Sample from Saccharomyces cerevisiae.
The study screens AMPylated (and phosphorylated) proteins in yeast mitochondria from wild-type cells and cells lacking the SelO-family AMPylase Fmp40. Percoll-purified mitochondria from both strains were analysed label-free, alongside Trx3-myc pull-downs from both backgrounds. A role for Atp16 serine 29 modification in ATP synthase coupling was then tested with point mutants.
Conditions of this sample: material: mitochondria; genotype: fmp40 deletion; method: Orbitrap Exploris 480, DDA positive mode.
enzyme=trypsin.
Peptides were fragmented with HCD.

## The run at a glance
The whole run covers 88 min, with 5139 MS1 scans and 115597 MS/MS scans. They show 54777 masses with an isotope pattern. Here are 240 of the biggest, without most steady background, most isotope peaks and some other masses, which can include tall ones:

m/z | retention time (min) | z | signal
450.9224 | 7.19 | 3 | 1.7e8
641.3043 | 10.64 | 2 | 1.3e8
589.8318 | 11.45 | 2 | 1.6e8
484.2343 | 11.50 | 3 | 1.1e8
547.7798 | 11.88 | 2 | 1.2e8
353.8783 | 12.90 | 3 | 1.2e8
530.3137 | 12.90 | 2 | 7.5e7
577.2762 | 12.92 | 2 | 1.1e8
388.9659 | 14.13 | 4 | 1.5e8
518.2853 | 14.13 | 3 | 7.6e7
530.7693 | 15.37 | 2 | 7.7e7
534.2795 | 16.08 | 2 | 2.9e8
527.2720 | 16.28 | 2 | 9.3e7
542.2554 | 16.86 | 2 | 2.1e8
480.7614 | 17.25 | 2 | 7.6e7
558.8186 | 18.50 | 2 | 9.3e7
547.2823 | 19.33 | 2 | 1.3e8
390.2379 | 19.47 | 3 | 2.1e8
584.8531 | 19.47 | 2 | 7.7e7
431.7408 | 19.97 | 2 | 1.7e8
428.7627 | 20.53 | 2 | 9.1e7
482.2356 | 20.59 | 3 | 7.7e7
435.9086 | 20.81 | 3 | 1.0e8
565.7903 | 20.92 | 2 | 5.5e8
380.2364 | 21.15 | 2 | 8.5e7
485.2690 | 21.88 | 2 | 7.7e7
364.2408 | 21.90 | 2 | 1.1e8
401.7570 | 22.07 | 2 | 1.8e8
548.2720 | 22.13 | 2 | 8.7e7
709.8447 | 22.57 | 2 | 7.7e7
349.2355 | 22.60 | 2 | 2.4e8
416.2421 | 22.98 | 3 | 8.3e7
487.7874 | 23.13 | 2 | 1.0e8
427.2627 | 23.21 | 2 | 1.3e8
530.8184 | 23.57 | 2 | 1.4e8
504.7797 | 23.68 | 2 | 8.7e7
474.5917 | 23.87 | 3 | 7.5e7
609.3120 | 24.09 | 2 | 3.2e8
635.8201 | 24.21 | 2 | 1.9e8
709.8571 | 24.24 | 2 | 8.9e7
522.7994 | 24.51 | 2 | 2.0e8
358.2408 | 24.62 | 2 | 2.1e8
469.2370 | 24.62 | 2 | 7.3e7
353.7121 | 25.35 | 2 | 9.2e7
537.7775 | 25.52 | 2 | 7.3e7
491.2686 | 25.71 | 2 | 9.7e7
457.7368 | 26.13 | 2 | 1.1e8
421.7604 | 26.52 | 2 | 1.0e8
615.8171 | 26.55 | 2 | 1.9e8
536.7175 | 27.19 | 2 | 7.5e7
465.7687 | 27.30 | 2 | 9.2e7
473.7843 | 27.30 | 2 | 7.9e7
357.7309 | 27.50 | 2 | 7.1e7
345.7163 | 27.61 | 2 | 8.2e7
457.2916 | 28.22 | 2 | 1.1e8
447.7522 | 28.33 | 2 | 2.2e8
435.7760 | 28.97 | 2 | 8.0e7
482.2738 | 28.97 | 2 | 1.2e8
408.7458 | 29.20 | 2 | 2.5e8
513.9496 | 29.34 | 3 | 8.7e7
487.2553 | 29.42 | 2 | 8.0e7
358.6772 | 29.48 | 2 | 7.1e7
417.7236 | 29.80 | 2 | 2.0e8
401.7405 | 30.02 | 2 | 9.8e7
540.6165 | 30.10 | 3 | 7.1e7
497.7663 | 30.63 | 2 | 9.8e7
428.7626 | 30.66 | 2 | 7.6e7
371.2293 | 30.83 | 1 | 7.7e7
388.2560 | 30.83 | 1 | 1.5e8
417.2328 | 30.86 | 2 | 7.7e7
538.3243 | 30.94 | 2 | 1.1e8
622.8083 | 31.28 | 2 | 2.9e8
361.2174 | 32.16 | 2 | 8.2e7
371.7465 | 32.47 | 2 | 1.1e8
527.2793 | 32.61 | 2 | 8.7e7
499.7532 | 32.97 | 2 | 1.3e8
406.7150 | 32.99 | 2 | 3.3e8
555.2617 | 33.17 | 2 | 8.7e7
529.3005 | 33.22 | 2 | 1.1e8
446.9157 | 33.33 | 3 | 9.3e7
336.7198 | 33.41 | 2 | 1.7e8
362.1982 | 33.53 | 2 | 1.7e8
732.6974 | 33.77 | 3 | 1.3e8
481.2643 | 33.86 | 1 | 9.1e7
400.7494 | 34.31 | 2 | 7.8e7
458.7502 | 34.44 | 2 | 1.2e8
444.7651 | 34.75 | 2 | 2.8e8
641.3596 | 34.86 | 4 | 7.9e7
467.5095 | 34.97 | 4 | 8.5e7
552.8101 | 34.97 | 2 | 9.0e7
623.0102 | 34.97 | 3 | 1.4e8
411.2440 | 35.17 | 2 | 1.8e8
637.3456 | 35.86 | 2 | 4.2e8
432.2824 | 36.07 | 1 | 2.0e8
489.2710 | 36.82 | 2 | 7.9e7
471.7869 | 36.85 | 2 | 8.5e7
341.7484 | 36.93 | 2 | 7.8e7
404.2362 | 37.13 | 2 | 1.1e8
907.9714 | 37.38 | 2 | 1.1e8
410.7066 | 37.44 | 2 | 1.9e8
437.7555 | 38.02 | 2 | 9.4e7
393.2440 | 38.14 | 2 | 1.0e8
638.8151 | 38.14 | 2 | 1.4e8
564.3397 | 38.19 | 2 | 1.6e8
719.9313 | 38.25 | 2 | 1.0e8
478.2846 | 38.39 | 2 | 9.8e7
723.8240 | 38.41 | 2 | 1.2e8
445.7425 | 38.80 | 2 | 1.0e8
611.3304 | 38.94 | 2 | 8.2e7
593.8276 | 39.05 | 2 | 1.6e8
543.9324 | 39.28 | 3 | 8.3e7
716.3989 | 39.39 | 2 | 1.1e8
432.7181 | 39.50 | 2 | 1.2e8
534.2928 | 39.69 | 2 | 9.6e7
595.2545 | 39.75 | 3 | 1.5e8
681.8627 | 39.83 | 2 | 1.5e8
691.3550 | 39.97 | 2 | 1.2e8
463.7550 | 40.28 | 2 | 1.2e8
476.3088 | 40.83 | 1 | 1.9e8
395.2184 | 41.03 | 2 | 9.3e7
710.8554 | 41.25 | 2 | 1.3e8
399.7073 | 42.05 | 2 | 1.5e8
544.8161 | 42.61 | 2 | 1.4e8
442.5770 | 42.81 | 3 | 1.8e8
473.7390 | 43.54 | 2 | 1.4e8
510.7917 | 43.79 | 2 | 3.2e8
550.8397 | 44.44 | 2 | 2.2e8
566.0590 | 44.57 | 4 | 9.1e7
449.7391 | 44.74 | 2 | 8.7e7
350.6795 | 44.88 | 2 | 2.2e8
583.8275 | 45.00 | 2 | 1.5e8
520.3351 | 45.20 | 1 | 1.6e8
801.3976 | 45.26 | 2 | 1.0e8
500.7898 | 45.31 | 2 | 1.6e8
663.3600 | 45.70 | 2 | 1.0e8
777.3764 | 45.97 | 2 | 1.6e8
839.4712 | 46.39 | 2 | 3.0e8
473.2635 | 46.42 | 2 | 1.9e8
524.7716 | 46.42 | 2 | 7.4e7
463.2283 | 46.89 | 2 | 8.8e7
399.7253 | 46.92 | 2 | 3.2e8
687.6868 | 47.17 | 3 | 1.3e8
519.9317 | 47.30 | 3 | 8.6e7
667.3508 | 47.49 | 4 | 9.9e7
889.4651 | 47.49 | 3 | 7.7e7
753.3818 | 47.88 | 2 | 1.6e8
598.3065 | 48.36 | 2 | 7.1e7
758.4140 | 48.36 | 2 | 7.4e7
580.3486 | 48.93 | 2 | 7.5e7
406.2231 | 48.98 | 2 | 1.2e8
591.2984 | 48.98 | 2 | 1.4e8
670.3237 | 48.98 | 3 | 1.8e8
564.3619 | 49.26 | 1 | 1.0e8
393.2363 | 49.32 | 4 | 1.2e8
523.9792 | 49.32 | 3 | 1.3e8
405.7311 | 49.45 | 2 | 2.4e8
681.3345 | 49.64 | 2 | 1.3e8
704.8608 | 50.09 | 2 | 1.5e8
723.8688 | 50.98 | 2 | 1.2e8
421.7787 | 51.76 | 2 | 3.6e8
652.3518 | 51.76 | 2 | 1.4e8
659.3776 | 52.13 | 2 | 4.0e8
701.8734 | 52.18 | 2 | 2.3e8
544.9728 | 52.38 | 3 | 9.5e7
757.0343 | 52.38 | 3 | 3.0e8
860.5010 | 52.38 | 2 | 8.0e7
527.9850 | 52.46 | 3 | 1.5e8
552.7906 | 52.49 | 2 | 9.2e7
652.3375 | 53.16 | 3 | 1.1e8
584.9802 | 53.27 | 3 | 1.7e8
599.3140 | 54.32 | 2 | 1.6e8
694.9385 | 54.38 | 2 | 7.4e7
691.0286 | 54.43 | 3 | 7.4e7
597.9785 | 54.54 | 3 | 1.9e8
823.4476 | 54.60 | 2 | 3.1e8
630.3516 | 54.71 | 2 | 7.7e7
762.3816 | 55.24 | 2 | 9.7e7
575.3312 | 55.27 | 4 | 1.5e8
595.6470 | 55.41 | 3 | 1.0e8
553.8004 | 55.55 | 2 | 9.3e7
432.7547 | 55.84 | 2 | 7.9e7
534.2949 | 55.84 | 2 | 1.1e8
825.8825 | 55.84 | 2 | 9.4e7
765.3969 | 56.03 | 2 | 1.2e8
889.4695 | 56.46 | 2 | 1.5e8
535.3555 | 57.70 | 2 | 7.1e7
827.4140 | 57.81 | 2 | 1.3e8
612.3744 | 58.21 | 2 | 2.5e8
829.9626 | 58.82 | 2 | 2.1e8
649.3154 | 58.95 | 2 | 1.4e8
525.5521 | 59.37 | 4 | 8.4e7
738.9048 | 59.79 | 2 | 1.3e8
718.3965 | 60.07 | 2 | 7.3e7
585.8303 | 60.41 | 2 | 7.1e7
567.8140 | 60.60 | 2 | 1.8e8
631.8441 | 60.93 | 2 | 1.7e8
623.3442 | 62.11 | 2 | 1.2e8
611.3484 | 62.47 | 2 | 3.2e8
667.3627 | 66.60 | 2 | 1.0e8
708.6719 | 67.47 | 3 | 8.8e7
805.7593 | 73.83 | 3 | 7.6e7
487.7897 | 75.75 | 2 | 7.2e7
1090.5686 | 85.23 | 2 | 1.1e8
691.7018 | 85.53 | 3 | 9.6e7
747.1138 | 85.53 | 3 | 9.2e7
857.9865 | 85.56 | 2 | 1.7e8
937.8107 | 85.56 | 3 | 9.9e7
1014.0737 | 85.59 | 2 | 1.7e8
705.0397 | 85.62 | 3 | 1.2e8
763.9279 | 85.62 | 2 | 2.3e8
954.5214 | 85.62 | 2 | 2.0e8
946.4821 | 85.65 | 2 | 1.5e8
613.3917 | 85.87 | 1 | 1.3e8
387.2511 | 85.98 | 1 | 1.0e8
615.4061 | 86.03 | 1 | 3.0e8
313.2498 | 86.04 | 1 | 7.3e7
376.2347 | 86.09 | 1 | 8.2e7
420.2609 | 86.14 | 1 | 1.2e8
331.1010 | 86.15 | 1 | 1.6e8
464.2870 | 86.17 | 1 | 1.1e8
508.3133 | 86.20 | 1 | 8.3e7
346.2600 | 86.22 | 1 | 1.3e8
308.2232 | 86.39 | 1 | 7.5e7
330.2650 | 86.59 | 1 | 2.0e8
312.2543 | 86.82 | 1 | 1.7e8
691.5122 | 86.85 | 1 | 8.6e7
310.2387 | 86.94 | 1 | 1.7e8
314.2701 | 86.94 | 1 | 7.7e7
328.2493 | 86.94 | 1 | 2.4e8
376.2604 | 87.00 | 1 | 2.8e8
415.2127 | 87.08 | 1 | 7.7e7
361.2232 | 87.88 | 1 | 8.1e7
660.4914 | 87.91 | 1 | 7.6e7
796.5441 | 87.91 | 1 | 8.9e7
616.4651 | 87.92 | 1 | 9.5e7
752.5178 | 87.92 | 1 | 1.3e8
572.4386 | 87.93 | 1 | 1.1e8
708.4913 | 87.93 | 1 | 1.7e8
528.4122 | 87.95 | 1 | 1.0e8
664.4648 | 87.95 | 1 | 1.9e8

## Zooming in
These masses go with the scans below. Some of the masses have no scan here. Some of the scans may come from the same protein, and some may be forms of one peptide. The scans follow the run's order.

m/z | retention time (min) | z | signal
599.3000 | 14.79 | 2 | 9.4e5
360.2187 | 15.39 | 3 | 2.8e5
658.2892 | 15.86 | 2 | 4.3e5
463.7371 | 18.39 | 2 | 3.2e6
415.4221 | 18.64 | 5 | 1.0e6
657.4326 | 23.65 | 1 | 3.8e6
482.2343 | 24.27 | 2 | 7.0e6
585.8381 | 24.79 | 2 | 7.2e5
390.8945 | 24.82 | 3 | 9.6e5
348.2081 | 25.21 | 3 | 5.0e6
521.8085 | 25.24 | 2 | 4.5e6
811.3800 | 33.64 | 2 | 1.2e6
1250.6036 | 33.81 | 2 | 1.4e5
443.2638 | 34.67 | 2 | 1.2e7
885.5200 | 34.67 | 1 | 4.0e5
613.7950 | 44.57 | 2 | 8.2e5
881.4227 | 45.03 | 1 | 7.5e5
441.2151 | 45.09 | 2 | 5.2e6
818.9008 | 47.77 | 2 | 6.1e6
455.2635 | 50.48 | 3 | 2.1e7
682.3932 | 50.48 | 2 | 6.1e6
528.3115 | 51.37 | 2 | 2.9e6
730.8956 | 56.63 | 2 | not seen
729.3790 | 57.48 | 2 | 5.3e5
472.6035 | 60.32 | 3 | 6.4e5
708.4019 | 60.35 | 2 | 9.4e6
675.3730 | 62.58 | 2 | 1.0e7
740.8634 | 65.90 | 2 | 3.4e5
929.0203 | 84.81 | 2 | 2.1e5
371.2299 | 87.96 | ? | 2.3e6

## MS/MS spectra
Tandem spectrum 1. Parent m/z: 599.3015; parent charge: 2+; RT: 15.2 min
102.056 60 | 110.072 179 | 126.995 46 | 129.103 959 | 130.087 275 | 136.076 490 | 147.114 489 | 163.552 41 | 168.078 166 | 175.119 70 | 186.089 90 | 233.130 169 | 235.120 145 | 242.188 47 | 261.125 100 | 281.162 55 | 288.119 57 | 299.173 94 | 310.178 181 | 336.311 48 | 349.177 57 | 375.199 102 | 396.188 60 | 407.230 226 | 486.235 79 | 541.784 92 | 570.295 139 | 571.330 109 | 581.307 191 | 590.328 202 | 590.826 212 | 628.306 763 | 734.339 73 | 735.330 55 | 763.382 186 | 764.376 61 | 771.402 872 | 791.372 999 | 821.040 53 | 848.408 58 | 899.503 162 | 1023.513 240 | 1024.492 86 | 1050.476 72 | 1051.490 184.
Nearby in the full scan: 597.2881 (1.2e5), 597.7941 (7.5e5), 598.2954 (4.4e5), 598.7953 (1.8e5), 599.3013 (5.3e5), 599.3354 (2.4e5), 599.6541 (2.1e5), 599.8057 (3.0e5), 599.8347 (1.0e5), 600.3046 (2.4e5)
Possible sequences: {"DRQVEYPYK": 0.98}
Source protein: Mitochondrial genome maintenance protein MGM101 (MGM101, P32787)
Annotation: 791.37: b6; 129.10: y1-H2O; 628.31: b5; 136.08: imm Y; 147.11: y1; 130.09: y1-NH3; 407.23: y3; 763.38: a6; 1051.49: b8; 310.18: y2; 233.13: YP-CO internal; 570.30: y4; 261.13: YP internal; 541.78: y8²⁺; 102.06: imm E; 396.19: b6²⁺

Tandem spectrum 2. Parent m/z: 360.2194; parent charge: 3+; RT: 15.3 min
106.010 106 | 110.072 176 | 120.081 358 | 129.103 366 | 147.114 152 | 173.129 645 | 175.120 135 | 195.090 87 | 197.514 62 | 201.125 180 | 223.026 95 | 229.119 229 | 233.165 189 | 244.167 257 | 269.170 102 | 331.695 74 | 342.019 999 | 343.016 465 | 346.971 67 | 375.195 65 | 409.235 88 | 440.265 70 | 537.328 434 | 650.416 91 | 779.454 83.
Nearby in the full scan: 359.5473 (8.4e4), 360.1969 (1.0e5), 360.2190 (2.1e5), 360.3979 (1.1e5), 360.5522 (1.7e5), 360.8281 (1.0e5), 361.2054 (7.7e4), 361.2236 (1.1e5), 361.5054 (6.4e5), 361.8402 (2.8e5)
Possible sequences: {"SLVEIPHRK": 0.99}
Source protein: Plasma membrane iron permease (FTR1, P40088)
Annotation: 173.13: a2; 537.33: y4; 129.10: y1-H2O; 201.13: b2; 110.07: imm H; 147.11: y1; 269.17: y4²⁺; 650.42: y5; 779.45: y6; 440.27: y3

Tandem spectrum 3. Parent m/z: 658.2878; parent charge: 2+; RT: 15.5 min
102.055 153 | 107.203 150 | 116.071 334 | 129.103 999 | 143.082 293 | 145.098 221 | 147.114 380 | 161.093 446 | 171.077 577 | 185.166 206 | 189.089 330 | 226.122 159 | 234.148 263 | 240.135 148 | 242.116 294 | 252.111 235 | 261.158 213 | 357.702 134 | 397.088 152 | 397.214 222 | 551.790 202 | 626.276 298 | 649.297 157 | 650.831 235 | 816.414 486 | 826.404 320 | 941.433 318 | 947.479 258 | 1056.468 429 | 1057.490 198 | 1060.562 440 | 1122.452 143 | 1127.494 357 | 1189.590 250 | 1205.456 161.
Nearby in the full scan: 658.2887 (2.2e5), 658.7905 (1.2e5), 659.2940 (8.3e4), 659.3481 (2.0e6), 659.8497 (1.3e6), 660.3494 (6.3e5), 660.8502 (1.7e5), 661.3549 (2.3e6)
Possible sequences: {"STADDSLNN(+0.98)SYK": 0.70, "STADDSLN(+0.98)NSYK": 0.30}
Too few site-determining ions to place the modification firmly.
Source protein: Mitochondrial genome maintenance protein MGM101 (MGM101, P32787)
Annotation, assuming the first: 129.10: y1-H2O; 171.08: b2-H2O; 161.09: a2; 1056.47: y9; 147.11: y1; 1127.49: y10; 189.09: b2; 826.40: y7; 941.43: y8; 626.28: y5; 242.12: b3-H2O; 397.21: y3; 649.30: prec-H2O²⁺

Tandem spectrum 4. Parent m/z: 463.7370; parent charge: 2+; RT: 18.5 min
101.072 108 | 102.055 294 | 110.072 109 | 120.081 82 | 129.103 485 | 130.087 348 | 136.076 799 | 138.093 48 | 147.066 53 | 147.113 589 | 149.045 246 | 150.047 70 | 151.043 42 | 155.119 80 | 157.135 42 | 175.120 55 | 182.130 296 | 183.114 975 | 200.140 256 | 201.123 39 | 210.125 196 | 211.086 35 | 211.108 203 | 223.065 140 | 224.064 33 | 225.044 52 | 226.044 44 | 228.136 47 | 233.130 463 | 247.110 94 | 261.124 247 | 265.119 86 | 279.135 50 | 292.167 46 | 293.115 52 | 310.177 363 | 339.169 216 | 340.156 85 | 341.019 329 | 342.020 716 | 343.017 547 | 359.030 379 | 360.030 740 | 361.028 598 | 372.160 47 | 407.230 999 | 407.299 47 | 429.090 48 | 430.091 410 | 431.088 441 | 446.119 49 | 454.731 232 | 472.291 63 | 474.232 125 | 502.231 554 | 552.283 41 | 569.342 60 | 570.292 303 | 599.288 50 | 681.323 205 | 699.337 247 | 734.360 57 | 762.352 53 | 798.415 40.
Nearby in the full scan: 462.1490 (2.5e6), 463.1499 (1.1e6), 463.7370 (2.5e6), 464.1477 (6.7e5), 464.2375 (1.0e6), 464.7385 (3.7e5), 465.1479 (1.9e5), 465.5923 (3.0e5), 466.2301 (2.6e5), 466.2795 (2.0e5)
Against scan 1, the neutral mass is about 271.13 Da lighter. Recurring here: that scan's y1, y2, y3 and y4.
Possible sequences: {"QVEYPYK": 0.99}
Source protein: Mitochondrial genome maintenance protein MGM101 (MGM101, P32787)
Annotation: 407.23: y3; 136.08: imm Y; 147.11: y1; 502.23: b4-H2O; 129.10: y1-H2O; 310.18: y2; 130.09: y1-NH3; 570.29: y4; 102.06: imm E; 200.14: a2; 699.34: y5; 454.73: prec-H2O²⁺; 339.17: b3-H2O; 681.32: y5-H2O; 211.11: b2-NH3; 210.13: b2-H2O; 101.07: a1; 762.35: b6-H2O; 599.29: b5-H2O; 228.14: b2; 292.17: y2-H2O; 552.28: y4-H2O

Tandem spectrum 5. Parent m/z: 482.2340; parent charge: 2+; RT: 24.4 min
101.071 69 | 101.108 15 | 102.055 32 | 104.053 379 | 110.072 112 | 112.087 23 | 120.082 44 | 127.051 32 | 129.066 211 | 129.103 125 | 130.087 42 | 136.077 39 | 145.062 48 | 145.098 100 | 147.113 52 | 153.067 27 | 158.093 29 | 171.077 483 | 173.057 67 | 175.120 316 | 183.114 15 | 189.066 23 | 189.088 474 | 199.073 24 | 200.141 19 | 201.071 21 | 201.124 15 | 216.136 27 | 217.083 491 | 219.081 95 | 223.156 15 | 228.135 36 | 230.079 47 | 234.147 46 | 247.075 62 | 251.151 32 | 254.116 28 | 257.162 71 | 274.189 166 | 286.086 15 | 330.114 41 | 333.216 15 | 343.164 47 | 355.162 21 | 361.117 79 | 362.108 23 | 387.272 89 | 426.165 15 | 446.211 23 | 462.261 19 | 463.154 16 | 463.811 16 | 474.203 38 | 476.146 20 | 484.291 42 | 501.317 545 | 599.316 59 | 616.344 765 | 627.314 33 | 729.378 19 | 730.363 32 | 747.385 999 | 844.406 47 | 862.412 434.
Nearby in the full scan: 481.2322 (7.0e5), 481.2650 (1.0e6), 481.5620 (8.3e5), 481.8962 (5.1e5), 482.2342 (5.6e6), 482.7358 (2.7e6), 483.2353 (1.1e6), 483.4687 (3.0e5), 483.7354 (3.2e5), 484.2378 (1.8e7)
Possible sequences: {"TDMDNIVR": 0.99}
Source protein: Protein ATP12, mitochondrial (ATP12, P22135)
Annotation: 747.39: y6; 616.34: y5; 501.32: y4; 217.08: b2; 189.09: a2; 862.41: y7; 104.05: imm M; 175.12: y1; 274.19: y2; 219.08: DM-CO internal; 387.27: y3; 361.12: MDN internal; 257.16: y2-NH3; 247.08: DM internal; 599.32: y5-NH3; 343.16: DNI internal; 230.08: DN internal; 844.41: y7-H2O; 484.29: y4-NH3; 330.11: b3-H2O; 474.20: MDNI internal; 228.14: NI internal; 730.36: y6-NH3; 158.09: y1-NH3; 199.07: b2-H2O; 112.09: imm R-NH3; 476.15: DMDN internal; 200.14: NI-CO internal; 729.38: y6-H2O; 463.15: b4

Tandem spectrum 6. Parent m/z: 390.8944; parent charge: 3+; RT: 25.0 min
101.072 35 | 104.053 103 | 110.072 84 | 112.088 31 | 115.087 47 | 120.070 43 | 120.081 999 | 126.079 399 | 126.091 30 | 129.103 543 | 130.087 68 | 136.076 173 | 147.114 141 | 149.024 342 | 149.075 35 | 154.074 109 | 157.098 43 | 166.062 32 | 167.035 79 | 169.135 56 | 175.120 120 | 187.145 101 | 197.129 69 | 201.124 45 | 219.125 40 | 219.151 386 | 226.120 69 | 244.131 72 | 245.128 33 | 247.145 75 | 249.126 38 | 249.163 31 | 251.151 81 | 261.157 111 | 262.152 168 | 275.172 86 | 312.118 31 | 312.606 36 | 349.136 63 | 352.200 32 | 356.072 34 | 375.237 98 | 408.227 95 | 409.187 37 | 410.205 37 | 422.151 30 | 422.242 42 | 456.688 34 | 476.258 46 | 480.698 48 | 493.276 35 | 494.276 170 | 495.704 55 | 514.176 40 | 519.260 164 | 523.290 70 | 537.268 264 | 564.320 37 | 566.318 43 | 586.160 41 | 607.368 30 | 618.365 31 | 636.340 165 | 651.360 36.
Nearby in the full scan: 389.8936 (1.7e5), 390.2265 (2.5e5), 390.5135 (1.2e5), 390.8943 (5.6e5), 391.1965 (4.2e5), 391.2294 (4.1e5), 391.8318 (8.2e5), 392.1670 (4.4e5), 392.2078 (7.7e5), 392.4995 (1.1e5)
Possible sequences: {"IHTAAIAAFKQ": 0.99}
Source protein: Protein ATP12, mitochondrial (ATP12, P22135)
Annotation: 120.08: imm F; 126.08: b2²⁺; 494.28: b5; 275.17: y2; 110.07: imm H; 251.15: b2; 247.15: y4²⁺; 244.13: TAA internal; 226.12: TAA-H2O internal; 476.26: b5-H2O; 422.24: y3; 564.32: y5; 493.28: y4; 101.07: imm Q; 352.20: b3; 607.37: b6

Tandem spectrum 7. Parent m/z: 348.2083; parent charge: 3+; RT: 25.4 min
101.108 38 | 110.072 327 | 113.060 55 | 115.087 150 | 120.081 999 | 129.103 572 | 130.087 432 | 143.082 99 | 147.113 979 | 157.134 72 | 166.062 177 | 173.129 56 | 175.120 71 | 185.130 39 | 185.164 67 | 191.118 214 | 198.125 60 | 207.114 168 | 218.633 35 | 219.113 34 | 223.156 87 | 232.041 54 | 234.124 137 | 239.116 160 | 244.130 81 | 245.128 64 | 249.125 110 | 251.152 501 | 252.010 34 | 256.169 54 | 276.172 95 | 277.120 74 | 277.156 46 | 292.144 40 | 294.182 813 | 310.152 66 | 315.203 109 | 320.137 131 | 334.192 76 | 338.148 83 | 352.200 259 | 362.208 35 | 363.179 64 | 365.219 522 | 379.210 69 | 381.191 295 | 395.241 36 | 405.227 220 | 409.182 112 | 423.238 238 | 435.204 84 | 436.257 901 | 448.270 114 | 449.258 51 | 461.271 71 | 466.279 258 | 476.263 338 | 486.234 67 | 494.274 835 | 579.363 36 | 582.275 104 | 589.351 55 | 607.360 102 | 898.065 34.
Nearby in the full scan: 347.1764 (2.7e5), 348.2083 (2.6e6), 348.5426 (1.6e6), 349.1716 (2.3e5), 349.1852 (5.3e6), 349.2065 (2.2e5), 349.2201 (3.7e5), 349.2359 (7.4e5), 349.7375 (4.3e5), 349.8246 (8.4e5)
Relative to scan 6, this peptide measures about 128.06 Da lighter. Recurring here: scan 6's b2, b3, b5 and b6. Moved by the same mass: scan 6's y2 to 147.11 (y1 here), y3 to 294.18 (y2 here), y4 to 365.22 (y3 here), y5 to 436.26 (y4 here).
Possible sequences: {"IHTAAIAAFK": 0.99}
Source protein: Protein ATP12, mitochondrial (ATP12, P22135)
Annotation: 120.08: imm F; 147.11: y1; 436.26: y4; 494.27: b5; 294.18: y2; 129.10: y1-H2O; 365.22: y3; 251.15: b2; 130.09: y1-NH3; 476.26: b5-H2O; 110.07: imm H; 381.19: HTAA internal; 352.20: b3; 466.28: a5; 423.24: b4; 405.23: b4-H2O; 191.12: AF-CO internal; 239.12: HT internal; 115.09: AA-CO internal; 607.36: b6; 143.08: AA internal; 276.17: y2-H2O; 223.16: a2; 244.13: TAA internal; 334.19: b3-H2O; 157.13: AI-CO internal; 310.15: HTA internal; 589.35: b6-H2O; 256.17: AAI internal; 277.16: y2-NH3; 292.14: HTA-H2O internal; 185.13: AI internal; 101.11: imm K; 395.24: a4; 579.36: a6; 218.63: y4²⁺; 219.11: AF internal

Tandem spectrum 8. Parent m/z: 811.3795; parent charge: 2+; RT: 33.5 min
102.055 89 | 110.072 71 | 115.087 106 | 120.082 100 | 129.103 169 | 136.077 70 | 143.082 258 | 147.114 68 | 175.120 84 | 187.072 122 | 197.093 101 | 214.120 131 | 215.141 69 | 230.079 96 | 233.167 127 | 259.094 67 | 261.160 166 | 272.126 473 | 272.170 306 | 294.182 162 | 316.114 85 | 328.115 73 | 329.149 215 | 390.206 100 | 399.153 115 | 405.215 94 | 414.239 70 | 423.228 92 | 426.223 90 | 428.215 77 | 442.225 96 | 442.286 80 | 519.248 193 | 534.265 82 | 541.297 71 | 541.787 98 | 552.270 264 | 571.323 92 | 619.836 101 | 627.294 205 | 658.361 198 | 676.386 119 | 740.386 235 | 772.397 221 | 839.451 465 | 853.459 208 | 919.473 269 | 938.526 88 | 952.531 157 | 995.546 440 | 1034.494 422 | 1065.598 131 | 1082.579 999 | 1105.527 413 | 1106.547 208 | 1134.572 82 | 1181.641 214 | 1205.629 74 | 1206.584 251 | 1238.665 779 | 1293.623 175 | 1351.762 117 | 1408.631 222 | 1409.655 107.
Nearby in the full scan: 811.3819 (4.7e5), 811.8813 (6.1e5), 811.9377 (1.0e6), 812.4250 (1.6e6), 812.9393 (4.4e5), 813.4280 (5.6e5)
Possible sequences: {"VNDSTADFNSEGLPR": 0.99}
Source protein: Methionyl-tRNA formyltransferase, mitochondrial (FMT1, P32785)
Annotation: 1034.49: y9; 1105.53: y10; 272.17: y2; 919.47: y8; 1206.58: y11; 1408.63: y13; 772.40: y7; 329.15: b3; 658.36: y6; 1293.62: y12; 214.12: b2; 399.15: b4-NH3; 197.09: b2-NH3; 120.08: imm F; 571.32: y5; 102.06: imm E; 175.12: y1; 442.29: y4

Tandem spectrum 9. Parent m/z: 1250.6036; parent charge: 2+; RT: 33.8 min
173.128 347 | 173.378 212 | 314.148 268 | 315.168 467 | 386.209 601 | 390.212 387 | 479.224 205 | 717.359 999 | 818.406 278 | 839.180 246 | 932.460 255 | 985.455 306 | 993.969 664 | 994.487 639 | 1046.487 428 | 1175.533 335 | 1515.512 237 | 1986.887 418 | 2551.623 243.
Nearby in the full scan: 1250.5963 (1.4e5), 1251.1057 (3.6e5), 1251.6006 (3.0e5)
Possible sequences: {"SLNAQPLGTDNTIENNTPTETNR": 0.90}
Source protein: Protein ATP12, mitochondrial (ATP12, P22135)
Annotation: 717.36: y6; 993.97: y18²⁺; 386.21: b4; 315.17: b3; 1046.49: y9; 390.21: y3; 173.13: a2; 1175.53: y10; 985.46: y18-NH3²⁺; 818.41: y7; 314.15: NAQ internal; 932.46: y8

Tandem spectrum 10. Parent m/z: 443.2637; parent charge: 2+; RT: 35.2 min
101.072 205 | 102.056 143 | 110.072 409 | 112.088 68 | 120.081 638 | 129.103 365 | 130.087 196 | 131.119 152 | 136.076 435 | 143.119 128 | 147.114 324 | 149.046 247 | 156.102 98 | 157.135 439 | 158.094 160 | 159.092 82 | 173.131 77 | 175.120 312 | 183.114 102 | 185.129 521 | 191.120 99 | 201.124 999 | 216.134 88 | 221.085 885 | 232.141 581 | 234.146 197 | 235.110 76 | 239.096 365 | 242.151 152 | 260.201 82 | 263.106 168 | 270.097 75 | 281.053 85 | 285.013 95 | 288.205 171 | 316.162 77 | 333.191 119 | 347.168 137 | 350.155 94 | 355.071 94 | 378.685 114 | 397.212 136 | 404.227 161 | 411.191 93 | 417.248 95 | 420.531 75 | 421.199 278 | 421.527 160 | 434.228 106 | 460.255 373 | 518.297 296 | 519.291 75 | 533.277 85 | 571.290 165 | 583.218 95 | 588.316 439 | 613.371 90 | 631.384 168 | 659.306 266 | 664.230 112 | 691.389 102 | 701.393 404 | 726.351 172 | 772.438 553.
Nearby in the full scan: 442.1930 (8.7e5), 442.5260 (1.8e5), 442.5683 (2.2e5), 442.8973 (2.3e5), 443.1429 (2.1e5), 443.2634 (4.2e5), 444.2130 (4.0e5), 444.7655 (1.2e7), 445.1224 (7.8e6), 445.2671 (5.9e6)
Possible sequences: {"IALQLDGR": 0.99}
Source protein: Protein ATP12, mitochondrial (ATP12, P22135)
Annotation: 232.14: y2; 772.44: y7; 185.13: b2; 157.14: a2; 588.32: y5; 701.39: y6; 460.26: y4; 175.12: y1; 101.07: imm Q; 571.29: y5-NH3; 158.09: y1-NH3; 347.17: y3; 112.09: imm R-NH3

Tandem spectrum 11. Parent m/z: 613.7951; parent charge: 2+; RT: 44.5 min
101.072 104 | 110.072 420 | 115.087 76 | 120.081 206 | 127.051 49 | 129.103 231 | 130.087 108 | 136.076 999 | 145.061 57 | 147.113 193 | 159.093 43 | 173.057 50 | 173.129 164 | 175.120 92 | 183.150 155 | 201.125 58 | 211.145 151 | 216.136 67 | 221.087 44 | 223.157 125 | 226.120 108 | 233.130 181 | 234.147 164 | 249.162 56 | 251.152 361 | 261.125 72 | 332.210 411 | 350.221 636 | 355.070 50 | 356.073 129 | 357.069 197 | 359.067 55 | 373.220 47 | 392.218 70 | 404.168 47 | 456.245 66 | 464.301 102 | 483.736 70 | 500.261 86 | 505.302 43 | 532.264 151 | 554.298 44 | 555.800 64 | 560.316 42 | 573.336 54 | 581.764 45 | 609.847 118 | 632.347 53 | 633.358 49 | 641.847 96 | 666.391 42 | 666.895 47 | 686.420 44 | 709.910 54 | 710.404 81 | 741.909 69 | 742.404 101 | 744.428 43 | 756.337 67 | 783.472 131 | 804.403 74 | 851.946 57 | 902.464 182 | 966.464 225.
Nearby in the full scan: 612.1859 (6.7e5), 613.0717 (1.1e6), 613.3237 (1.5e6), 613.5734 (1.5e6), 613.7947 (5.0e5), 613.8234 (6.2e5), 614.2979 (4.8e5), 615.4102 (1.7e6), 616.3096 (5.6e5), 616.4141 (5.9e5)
Possible sequences: {"YPPIFDM(+15.99)AEK": 0.90}
Source protein: Methionyl-tRNA formyltransferase, mitochondrial (FMT1, P32785)
Annotation: 136.08: imm Y; 129.10: y1-H2O; 966.46: y8; 120.08: imm F; 147.11: y1; 902.46: y8-CH4SO; 233.13: a2; 532.26: y9²⁺; 130.09: y1-NH3; 500.26: y9-CH4SO²⁺; 261.13: b2; 483.74: y8²⁺

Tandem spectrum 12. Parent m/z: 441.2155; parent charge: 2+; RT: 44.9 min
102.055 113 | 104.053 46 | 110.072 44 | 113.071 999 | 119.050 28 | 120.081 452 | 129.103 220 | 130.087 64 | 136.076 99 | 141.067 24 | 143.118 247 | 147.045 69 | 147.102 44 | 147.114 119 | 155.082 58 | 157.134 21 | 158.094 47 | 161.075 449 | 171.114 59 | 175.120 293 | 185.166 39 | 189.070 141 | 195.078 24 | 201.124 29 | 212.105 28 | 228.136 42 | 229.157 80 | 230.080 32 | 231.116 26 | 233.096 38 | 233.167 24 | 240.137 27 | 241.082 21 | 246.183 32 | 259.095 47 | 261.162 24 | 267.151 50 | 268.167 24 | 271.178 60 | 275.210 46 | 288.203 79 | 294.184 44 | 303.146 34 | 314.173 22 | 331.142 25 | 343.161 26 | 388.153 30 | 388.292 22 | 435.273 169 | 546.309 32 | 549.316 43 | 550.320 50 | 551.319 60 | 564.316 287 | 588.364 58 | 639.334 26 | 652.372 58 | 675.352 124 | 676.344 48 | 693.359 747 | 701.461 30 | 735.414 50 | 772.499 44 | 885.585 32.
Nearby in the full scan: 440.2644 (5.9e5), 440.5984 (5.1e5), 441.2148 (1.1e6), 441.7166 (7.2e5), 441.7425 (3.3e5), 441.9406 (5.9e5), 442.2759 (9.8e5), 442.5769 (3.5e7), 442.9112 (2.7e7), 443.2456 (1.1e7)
Possible sequences: {"GMEEFLR": 0.99}
Source protein: Protein ATP12, mitochondrial (ATP12, P22135)
Annotation: 693.36: y5; 120.08: imm F; 161.08: a2; 175.12: y1; 564.32: y4; 435.27: y3; 189.07: b2; 675.35: y5-H2O; 102.06: imm E; 288.20: y2; 271.18: y2-NH3; 158.09: y1-NH3; 259.10: EE internal; 104.05: imm M; 546.31: y4-H2O; 233.17: FL-CO internal; 261.16: FL internal; 241.08: EE-H2O internal

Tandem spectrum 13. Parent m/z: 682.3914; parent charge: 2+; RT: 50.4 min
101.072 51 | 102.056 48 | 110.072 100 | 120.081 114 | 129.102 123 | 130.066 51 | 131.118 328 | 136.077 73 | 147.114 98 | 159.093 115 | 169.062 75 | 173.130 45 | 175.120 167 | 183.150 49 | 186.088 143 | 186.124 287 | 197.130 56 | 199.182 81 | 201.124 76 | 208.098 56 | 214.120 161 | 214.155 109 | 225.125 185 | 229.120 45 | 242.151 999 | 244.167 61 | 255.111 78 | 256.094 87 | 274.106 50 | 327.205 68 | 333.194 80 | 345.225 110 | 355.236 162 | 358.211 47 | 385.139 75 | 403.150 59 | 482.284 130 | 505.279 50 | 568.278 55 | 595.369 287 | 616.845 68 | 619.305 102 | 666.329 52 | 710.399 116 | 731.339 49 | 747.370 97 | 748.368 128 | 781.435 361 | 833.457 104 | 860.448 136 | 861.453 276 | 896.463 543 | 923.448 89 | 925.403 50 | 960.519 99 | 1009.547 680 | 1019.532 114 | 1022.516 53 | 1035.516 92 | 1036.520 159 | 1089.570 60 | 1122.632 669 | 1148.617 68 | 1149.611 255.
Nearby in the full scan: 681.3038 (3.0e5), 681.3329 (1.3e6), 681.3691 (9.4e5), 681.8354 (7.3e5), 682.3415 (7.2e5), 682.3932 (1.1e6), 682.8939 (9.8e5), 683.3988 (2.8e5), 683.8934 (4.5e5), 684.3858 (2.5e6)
Possible sequences: {"LQILDADIHGLR": 0.99}
Source protein: Protein ATP12, mitochondrial (ATP12, P22135)
Annotation: 242.15: b2; 1009.55: y9; 1122.63: y10; 896.46: y8; 781.44: y7; 595.37: y5; 225.13: b2-NH3; 175.12: y1; 355.24: b3; 482.28: y4; 710.40: y6; 345.23: y3; 214.16: a2; 110.07: imm H; 201.12: LD-CO internal; 616.85: y11-H2O²⁺; 101.07: imm Q; 505.28: y9²⁺; 229.12: LD internal
Further peaks fit a co-eluting peptide: DGTEVLQSIEDR, 2+, precursor 681.33. Ions: 274.11: b3; 403.15: b4; 619.31: y5; 747.37: y6; 860.45: y7

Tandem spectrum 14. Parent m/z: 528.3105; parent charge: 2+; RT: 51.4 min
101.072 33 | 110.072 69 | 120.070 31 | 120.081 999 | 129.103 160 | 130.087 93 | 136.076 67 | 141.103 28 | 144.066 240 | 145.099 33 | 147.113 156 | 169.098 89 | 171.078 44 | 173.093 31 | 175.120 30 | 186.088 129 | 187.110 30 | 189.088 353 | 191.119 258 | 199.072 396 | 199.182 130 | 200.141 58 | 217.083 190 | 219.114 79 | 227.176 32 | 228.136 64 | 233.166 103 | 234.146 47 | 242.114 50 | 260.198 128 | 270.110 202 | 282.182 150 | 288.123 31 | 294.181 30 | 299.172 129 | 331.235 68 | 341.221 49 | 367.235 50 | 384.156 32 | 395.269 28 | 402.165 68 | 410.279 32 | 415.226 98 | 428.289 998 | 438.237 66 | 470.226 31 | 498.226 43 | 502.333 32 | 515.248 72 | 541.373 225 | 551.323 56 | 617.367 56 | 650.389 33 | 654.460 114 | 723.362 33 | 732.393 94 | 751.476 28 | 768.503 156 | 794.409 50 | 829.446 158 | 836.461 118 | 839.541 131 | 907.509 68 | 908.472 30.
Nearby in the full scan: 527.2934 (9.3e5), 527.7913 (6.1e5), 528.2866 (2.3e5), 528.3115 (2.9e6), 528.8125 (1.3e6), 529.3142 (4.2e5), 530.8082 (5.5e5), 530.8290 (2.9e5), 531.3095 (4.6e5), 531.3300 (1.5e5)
Possible sequences: {"DTANLIPALK": 0.99}
Source protein: Protein ATP12, mitochondrial (ATP12, P22135)
Annotation: 428.29: y4; 199.07: b2-H2O; 189.09: a2; 541.37: y5; 270.11: b3-H2O; 217.08: b2; 129.10: y1-H2O; 147.11: y1; 768.50: y7; 282.18: IPA internal; 839.54: y8; 199.18: LI-CO internal; 299.17: ANL internal; 186.09: AN internal; 260.20: y2; 654.46: y6; 130.09: y1-NH3; 169.10: PA internal; 515.25: b5; 331.24: y3; 402.17: b4; 228.14: NL internal; 200.14: NL-CO internal; 341.22: NLI internal; 498.23: b5-NH3; 145.10: TA-CO internal; 227.18: LI internal; 410.28: y4-H2O; 384.16: b4-H2O; 288.12: b3; 173.09: TA internal; 395.27: LIPA internal; 141.10: PA-CO internal; 751.48: y7-NH3

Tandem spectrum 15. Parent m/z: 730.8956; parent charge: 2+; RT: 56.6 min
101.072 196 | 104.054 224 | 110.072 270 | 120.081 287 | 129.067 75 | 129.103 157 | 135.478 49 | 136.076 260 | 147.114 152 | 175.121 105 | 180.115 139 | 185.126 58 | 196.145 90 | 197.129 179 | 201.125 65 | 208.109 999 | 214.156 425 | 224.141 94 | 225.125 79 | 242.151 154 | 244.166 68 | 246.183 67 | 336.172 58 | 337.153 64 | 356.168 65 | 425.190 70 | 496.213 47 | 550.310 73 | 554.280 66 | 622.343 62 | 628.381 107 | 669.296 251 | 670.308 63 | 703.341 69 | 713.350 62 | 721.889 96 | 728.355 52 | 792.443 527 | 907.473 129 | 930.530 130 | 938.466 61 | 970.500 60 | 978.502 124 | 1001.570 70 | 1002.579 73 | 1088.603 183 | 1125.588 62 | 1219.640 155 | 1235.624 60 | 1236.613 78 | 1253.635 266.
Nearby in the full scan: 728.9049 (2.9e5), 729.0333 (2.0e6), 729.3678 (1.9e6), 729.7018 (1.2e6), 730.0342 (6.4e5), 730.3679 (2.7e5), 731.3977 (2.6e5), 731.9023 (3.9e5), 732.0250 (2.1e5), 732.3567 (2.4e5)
Possible sequences: {"QIMSASQLENIVK": 0.99}
Source protein: Putative lipoate-protein ligase A (AIM22, P47051)
Annotation: 214.16: a2; 104.05: imm M; 101.07: a1; 1088.60: y10; 129.10: y1-H2O; 1219.64: y11; 242.15: b2; 147.11: y1; 930.53: y8; 721.89: prec-H2O²⁺; 224.14: b2-H2O; 225.13: b2-NH3; 1002.58: y9 isotope; 1001.57: y9; 246.18: y2; 356.17: b3-NH3

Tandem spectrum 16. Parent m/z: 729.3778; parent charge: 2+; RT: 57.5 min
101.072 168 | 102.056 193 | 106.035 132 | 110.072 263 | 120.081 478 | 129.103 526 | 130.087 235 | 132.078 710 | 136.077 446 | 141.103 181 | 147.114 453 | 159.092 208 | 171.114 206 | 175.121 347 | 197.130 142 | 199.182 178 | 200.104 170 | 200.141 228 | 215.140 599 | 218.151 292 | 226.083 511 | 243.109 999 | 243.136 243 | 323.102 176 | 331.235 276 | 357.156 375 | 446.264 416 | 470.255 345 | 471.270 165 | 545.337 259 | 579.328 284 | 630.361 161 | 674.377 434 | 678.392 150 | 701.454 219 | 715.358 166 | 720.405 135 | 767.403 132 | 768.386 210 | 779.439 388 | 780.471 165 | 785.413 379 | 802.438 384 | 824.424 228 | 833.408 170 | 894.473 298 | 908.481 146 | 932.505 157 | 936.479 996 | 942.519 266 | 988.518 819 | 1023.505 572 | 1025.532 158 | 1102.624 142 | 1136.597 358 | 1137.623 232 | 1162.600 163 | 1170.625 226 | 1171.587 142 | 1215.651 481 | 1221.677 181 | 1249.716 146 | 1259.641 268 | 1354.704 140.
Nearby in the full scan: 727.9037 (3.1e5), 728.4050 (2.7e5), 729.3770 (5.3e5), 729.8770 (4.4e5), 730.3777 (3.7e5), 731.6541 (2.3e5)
Possible sequences: {"NQNLWQEVDLAK": 0.99}
Source protein: Putative lipoate-protein ligase A (AIM22, P47051)
Annotation: 243.11: b2; 988.52: y8; 129.10: y1-H2O; 226.08: b2-NH3; 1215.65: y10; 147.11: y1; 674.38: y6; 446.26: y4; 802.44: y7; 785.41: y7-NH3; 357.16: b3; 218.15: y2; 331.24: y3; 545.34: y5; 130.09: y1-NH3; 200.14: y2-H2O; 159.09: imm W; 102.06: imm E; 101.07: imm Q

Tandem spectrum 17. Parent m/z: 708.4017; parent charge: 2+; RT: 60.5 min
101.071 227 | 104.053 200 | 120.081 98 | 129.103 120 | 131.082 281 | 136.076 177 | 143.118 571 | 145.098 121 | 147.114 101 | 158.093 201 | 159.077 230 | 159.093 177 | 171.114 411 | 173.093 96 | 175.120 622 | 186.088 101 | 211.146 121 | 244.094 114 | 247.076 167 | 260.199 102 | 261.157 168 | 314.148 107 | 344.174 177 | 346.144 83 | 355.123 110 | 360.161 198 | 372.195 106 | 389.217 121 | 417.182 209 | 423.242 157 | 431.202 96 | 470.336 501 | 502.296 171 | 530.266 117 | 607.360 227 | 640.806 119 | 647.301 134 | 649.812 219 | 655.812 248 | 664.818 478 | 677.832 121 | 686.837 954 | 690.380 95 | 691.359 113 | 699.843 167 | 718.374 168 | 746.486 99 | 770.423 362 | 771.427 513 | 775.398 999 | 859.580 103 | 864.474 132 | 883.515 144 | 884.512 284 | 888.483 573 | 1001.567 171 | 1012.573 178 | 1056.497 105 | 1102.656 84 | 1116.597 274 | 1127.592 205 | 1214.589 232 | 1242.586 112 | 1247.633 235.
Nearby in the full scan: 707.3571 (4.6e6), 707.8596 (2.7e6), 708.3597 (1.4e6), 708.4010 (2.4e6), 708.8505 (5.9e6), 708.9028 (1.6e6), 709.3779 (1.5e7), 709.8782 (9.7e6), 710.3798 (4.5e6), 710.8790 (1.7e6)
Possible sequences: {"NAQNELYIPIIK": 0.90}
Source protein: Protein ATP12, mitochondrial (ATP12, P22135)
Annotation: 470.34: y4; 101.07: imm Q; 158.09: a2; 136.08: imm Y; 129.10: y1-H2O; 314.15: b3; 859.58: y7; 260.20: y2; 147.11: y1; 186.09: b2; 746.49: y6; 1102.66: y9

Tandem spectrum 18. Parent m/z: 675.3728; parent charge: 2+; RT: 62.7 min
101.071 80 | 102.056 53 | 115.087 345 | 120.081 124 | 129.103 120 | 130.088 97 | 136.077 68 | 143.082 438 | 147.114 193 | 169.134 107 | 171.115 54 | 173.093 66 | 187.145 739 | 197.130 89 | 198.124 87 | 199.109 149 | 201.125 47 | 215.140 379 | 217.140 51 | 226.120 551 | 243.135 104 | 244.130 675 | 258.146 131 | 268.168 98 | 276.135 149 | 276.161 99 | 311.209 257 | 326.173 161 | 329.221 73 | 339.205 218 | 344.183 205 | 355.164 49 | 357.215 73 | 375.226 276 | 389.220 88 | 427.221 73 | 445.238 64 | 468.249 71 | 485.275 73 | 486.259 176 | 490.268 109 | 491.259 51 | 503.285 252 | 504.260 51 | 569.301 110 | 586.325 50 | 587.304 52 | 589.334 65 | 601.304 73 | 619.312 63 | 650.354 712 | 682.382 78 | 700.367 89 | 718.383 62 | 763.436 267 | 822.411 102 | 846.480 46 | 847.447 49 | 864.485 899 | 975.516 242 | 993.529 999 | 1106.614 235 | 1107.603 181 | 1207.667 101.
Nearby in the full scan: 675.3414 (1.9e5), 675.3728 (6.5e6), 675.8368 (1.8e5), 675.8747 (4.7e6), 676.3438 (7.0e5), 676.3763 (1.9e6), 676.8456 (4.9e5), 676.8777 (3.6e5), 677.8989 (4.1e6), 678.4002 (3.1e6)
Possible sequences: {"AATLETIFQVEK": 0.99}
Source protein: Protein ATP12, mitochondrial (ATP12, P22135)
Annotation: 993.53: y8; 864.49: y7; 187.15: TL-CO internal; 650.35: y5; 244.13: b3; 226.12: b3-H2O; 143.08: b2; 215.14: TL internal; 115.09: a2; 375.23: y3; 763.44: y6; 503.29: y4; 975.52: b9; 1106.61: y9; 339.21: b4-H2O; 344.18: TLE internal; 147.11: y1; 486.26: b5; 326.17: TLE-H2O internal; 276.14: FQ internal; 258.15: y2-H2O; 120.08: imm F; 129.10: y1-H2O; 569.30: b6-H2O; 490.27: TIFQ internal; 243.14: LE internal; 1207.67: y10; 130.09: y1-NH3; 197.13: TL-H2O internal; 389.22: IFQ internal; 101.07: imm Q; 682.38: b7-H2O; 357.22: b4; 329.22: a4; 485.28: y4-H2O; 468.25: b5-H2O; 173.09: AT internal; 102.06: imm E; 587.30: b6; 846.48: y7-H2O

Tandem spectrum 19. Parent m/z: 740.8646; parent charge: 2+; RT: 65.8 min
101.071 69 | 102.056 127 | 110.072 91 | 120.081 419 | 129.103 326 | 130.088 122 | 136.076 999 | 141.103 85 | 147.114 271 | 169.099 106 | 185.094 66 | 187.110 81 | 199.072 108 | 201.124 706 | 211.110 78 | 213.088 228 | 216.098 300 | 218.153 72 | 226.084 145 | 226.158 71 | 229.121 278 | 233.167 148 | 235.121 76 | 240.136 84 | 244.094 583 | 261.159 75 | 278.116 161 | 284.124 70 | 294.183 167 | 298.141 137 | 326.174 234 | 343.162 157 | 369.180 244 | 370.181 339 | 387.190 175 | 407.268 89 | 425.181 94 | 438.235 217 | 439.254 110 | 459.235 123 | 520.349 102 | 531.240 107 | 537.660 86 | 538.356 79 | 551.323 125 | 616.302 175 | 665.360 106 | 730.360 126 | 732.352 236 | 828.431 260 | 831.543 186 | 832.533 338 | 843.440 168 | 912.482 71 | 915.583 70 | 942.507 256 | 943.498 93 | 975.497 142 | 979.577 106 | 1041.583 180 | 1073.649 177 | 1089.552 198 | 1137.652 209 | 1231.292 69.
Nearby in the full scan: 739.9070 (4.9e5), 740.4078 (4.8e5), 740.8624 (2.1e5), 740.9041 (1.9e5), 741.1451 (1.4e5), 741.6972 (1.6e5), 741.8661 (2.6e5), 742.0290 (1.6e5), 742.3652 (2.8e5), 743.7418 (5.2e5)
Possible sequences: {"DLYNFYNIGYAK": 0.99}
Source protein: Putative lipoate-protein ligase A (AIM22, P47051)
Annotation: 136.08: imm Y; 201.12: a2; 120.08: imm F; 129.10: y1-H2O; 229.12: b2; 147.11: y1; 828.43: y7; 732.35: prec-NH3²⁺; 438.24: y4; 1089.55: y9; 975.50: y8; 551.32: y5; 130.09: y1-NH3; 665.36: y6; 211.11: b2-H2O; 218.15: y2

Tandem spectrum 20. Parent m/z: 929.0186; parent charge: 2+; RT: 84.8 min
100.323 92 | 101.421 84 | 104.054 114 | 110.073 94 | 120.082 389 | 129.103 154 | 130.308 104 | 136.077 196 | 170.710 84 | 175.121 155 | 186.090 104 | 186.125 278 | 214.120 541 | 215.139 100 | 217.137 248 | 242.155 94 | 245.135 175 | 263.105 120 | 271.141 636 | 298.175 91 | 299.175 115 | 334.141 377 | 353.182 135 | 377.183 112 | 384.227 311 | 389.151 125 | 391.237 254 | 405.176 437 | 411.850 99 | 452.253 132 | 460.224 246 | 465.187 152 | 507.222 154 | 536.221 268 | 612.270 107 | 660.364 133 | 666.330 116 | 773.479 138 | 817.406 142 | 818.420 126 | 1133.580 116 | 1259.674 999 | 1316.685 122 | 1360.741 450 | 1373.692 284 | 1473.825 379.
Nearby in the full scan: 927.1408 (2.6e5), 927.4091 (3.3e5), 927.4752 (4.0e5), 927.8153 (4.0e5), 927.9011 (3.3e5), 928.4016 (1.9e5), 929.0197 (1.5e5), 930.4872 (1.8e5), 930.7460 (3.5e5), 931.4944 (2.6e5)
Possible sequences: {"NVGIITPNQFIAVVSER": 0.90}
Source protein: Putative lipoate-protein ligase A (AIM22, P47051)
Annotation: 1259.67: y11; 271.14: b3; 214.12: b2; 1360.74: y12; 120.08: imm F; 1473.83: y13; 384.23: b4; 186.13: a2; 175.12: y1; 660.36: y6; 452.25: y8-NH3²⁺; 215.14: IT internal

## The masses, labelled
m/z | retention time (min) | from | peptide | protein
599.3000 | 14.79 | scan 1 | DRQVEYPYK | MGM101
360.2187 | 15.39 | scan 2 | SLVEIPHRK | FTR1
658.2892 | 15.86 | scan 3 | STADDSLNN(+0.98)SYK (site uncertain) | MGM101
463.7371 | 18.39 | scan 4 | QVEYPYK | MGM101
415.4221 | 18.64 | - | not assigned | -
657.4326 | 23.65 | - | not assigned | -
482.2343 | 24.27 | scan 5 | TDMDNIVR | ATP12
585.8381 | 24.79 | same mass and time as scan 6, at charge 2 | IHTAAIAAFKQ | ATP12
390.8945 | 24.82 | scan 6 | IHTAAIAAFKQ | ATP12
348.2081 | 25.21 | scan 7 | IHTAAIAAFK | ATP12
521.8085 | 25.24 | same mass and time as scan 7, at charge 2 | IHTAAIAAFK | ATP12
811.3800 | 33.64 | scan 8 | VNDSTADFNSEGLPR | FMT1
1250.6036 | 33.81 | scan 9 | SLNAQPLGTDNTIENNTPTETNR | ATP12
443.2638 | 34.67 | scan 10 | IALQLDGR | ATP12
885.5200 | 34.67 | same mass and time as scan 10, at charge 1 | IALQLDGR | ATP12
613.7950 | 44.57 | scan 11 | YPPIFDM(+15.99)AEK | FMT1
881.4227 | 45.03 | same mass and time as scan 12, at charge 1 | GMEEFLR | ATP12
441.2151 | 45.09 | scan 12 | GMEEFLR | ATP12
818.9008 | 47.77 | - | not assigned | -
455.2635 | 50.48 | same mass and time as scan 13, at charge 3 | LQILDADIHGLR | ATP12
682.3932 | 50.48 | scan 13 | LQILDADIHGLR | ATP12
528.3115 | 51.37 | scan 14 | DTANLIPALK | ATP12
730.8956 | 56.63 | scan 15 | QIMSASQLENIVK | AIM22
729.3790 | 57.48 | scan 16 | NQNLWQEVDLAK | AIM22
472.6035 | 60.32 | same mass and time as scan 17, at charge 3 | NAQNELYIPIIK | ATP12
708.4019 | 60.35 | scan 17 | NAQNELYIPIIK | ATP12
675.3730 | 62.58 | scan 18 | AATLETIFQVEK | ATP12
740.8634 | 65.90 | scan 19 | DLYNFYNIGYAK | AIM22
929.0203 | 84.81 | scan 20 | NVGIITPNQFIAVVSER | AIM22
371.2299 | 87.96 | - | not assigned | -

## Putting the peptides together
- Scans 1, 3 and 4: 3 peptides of Mitochondrial genome maintenance protein MGM101 (MGM101, P32787). These scans cover residues 82-93 and 261-269 of its 269 residues.
- Scans 5, 6, 7, 9, 10, 12, 13, 14, 17 and 18: 10 peptides of Protein ATP12, mitochondrial (ATP12, P22135). These scans cover residues 24-46, 69-76, 179-197, 207-218, 267-296 and 315-325 of its 325 residues.
- Scans 8 and 11: 2 peptides of Methionyl-tRNA formyltransferase, mitochondrial (FMT1, P32785). These scans cover residues 83-92 and 216-230 of its 401 residues.
- Scans 15, 16, 19 and 20: 4 peptides of Putative lipoate-protein ligase A (AIM22, P47051). These scans cover residues 88-112, 166-177 and 305-321 of its 409 residues.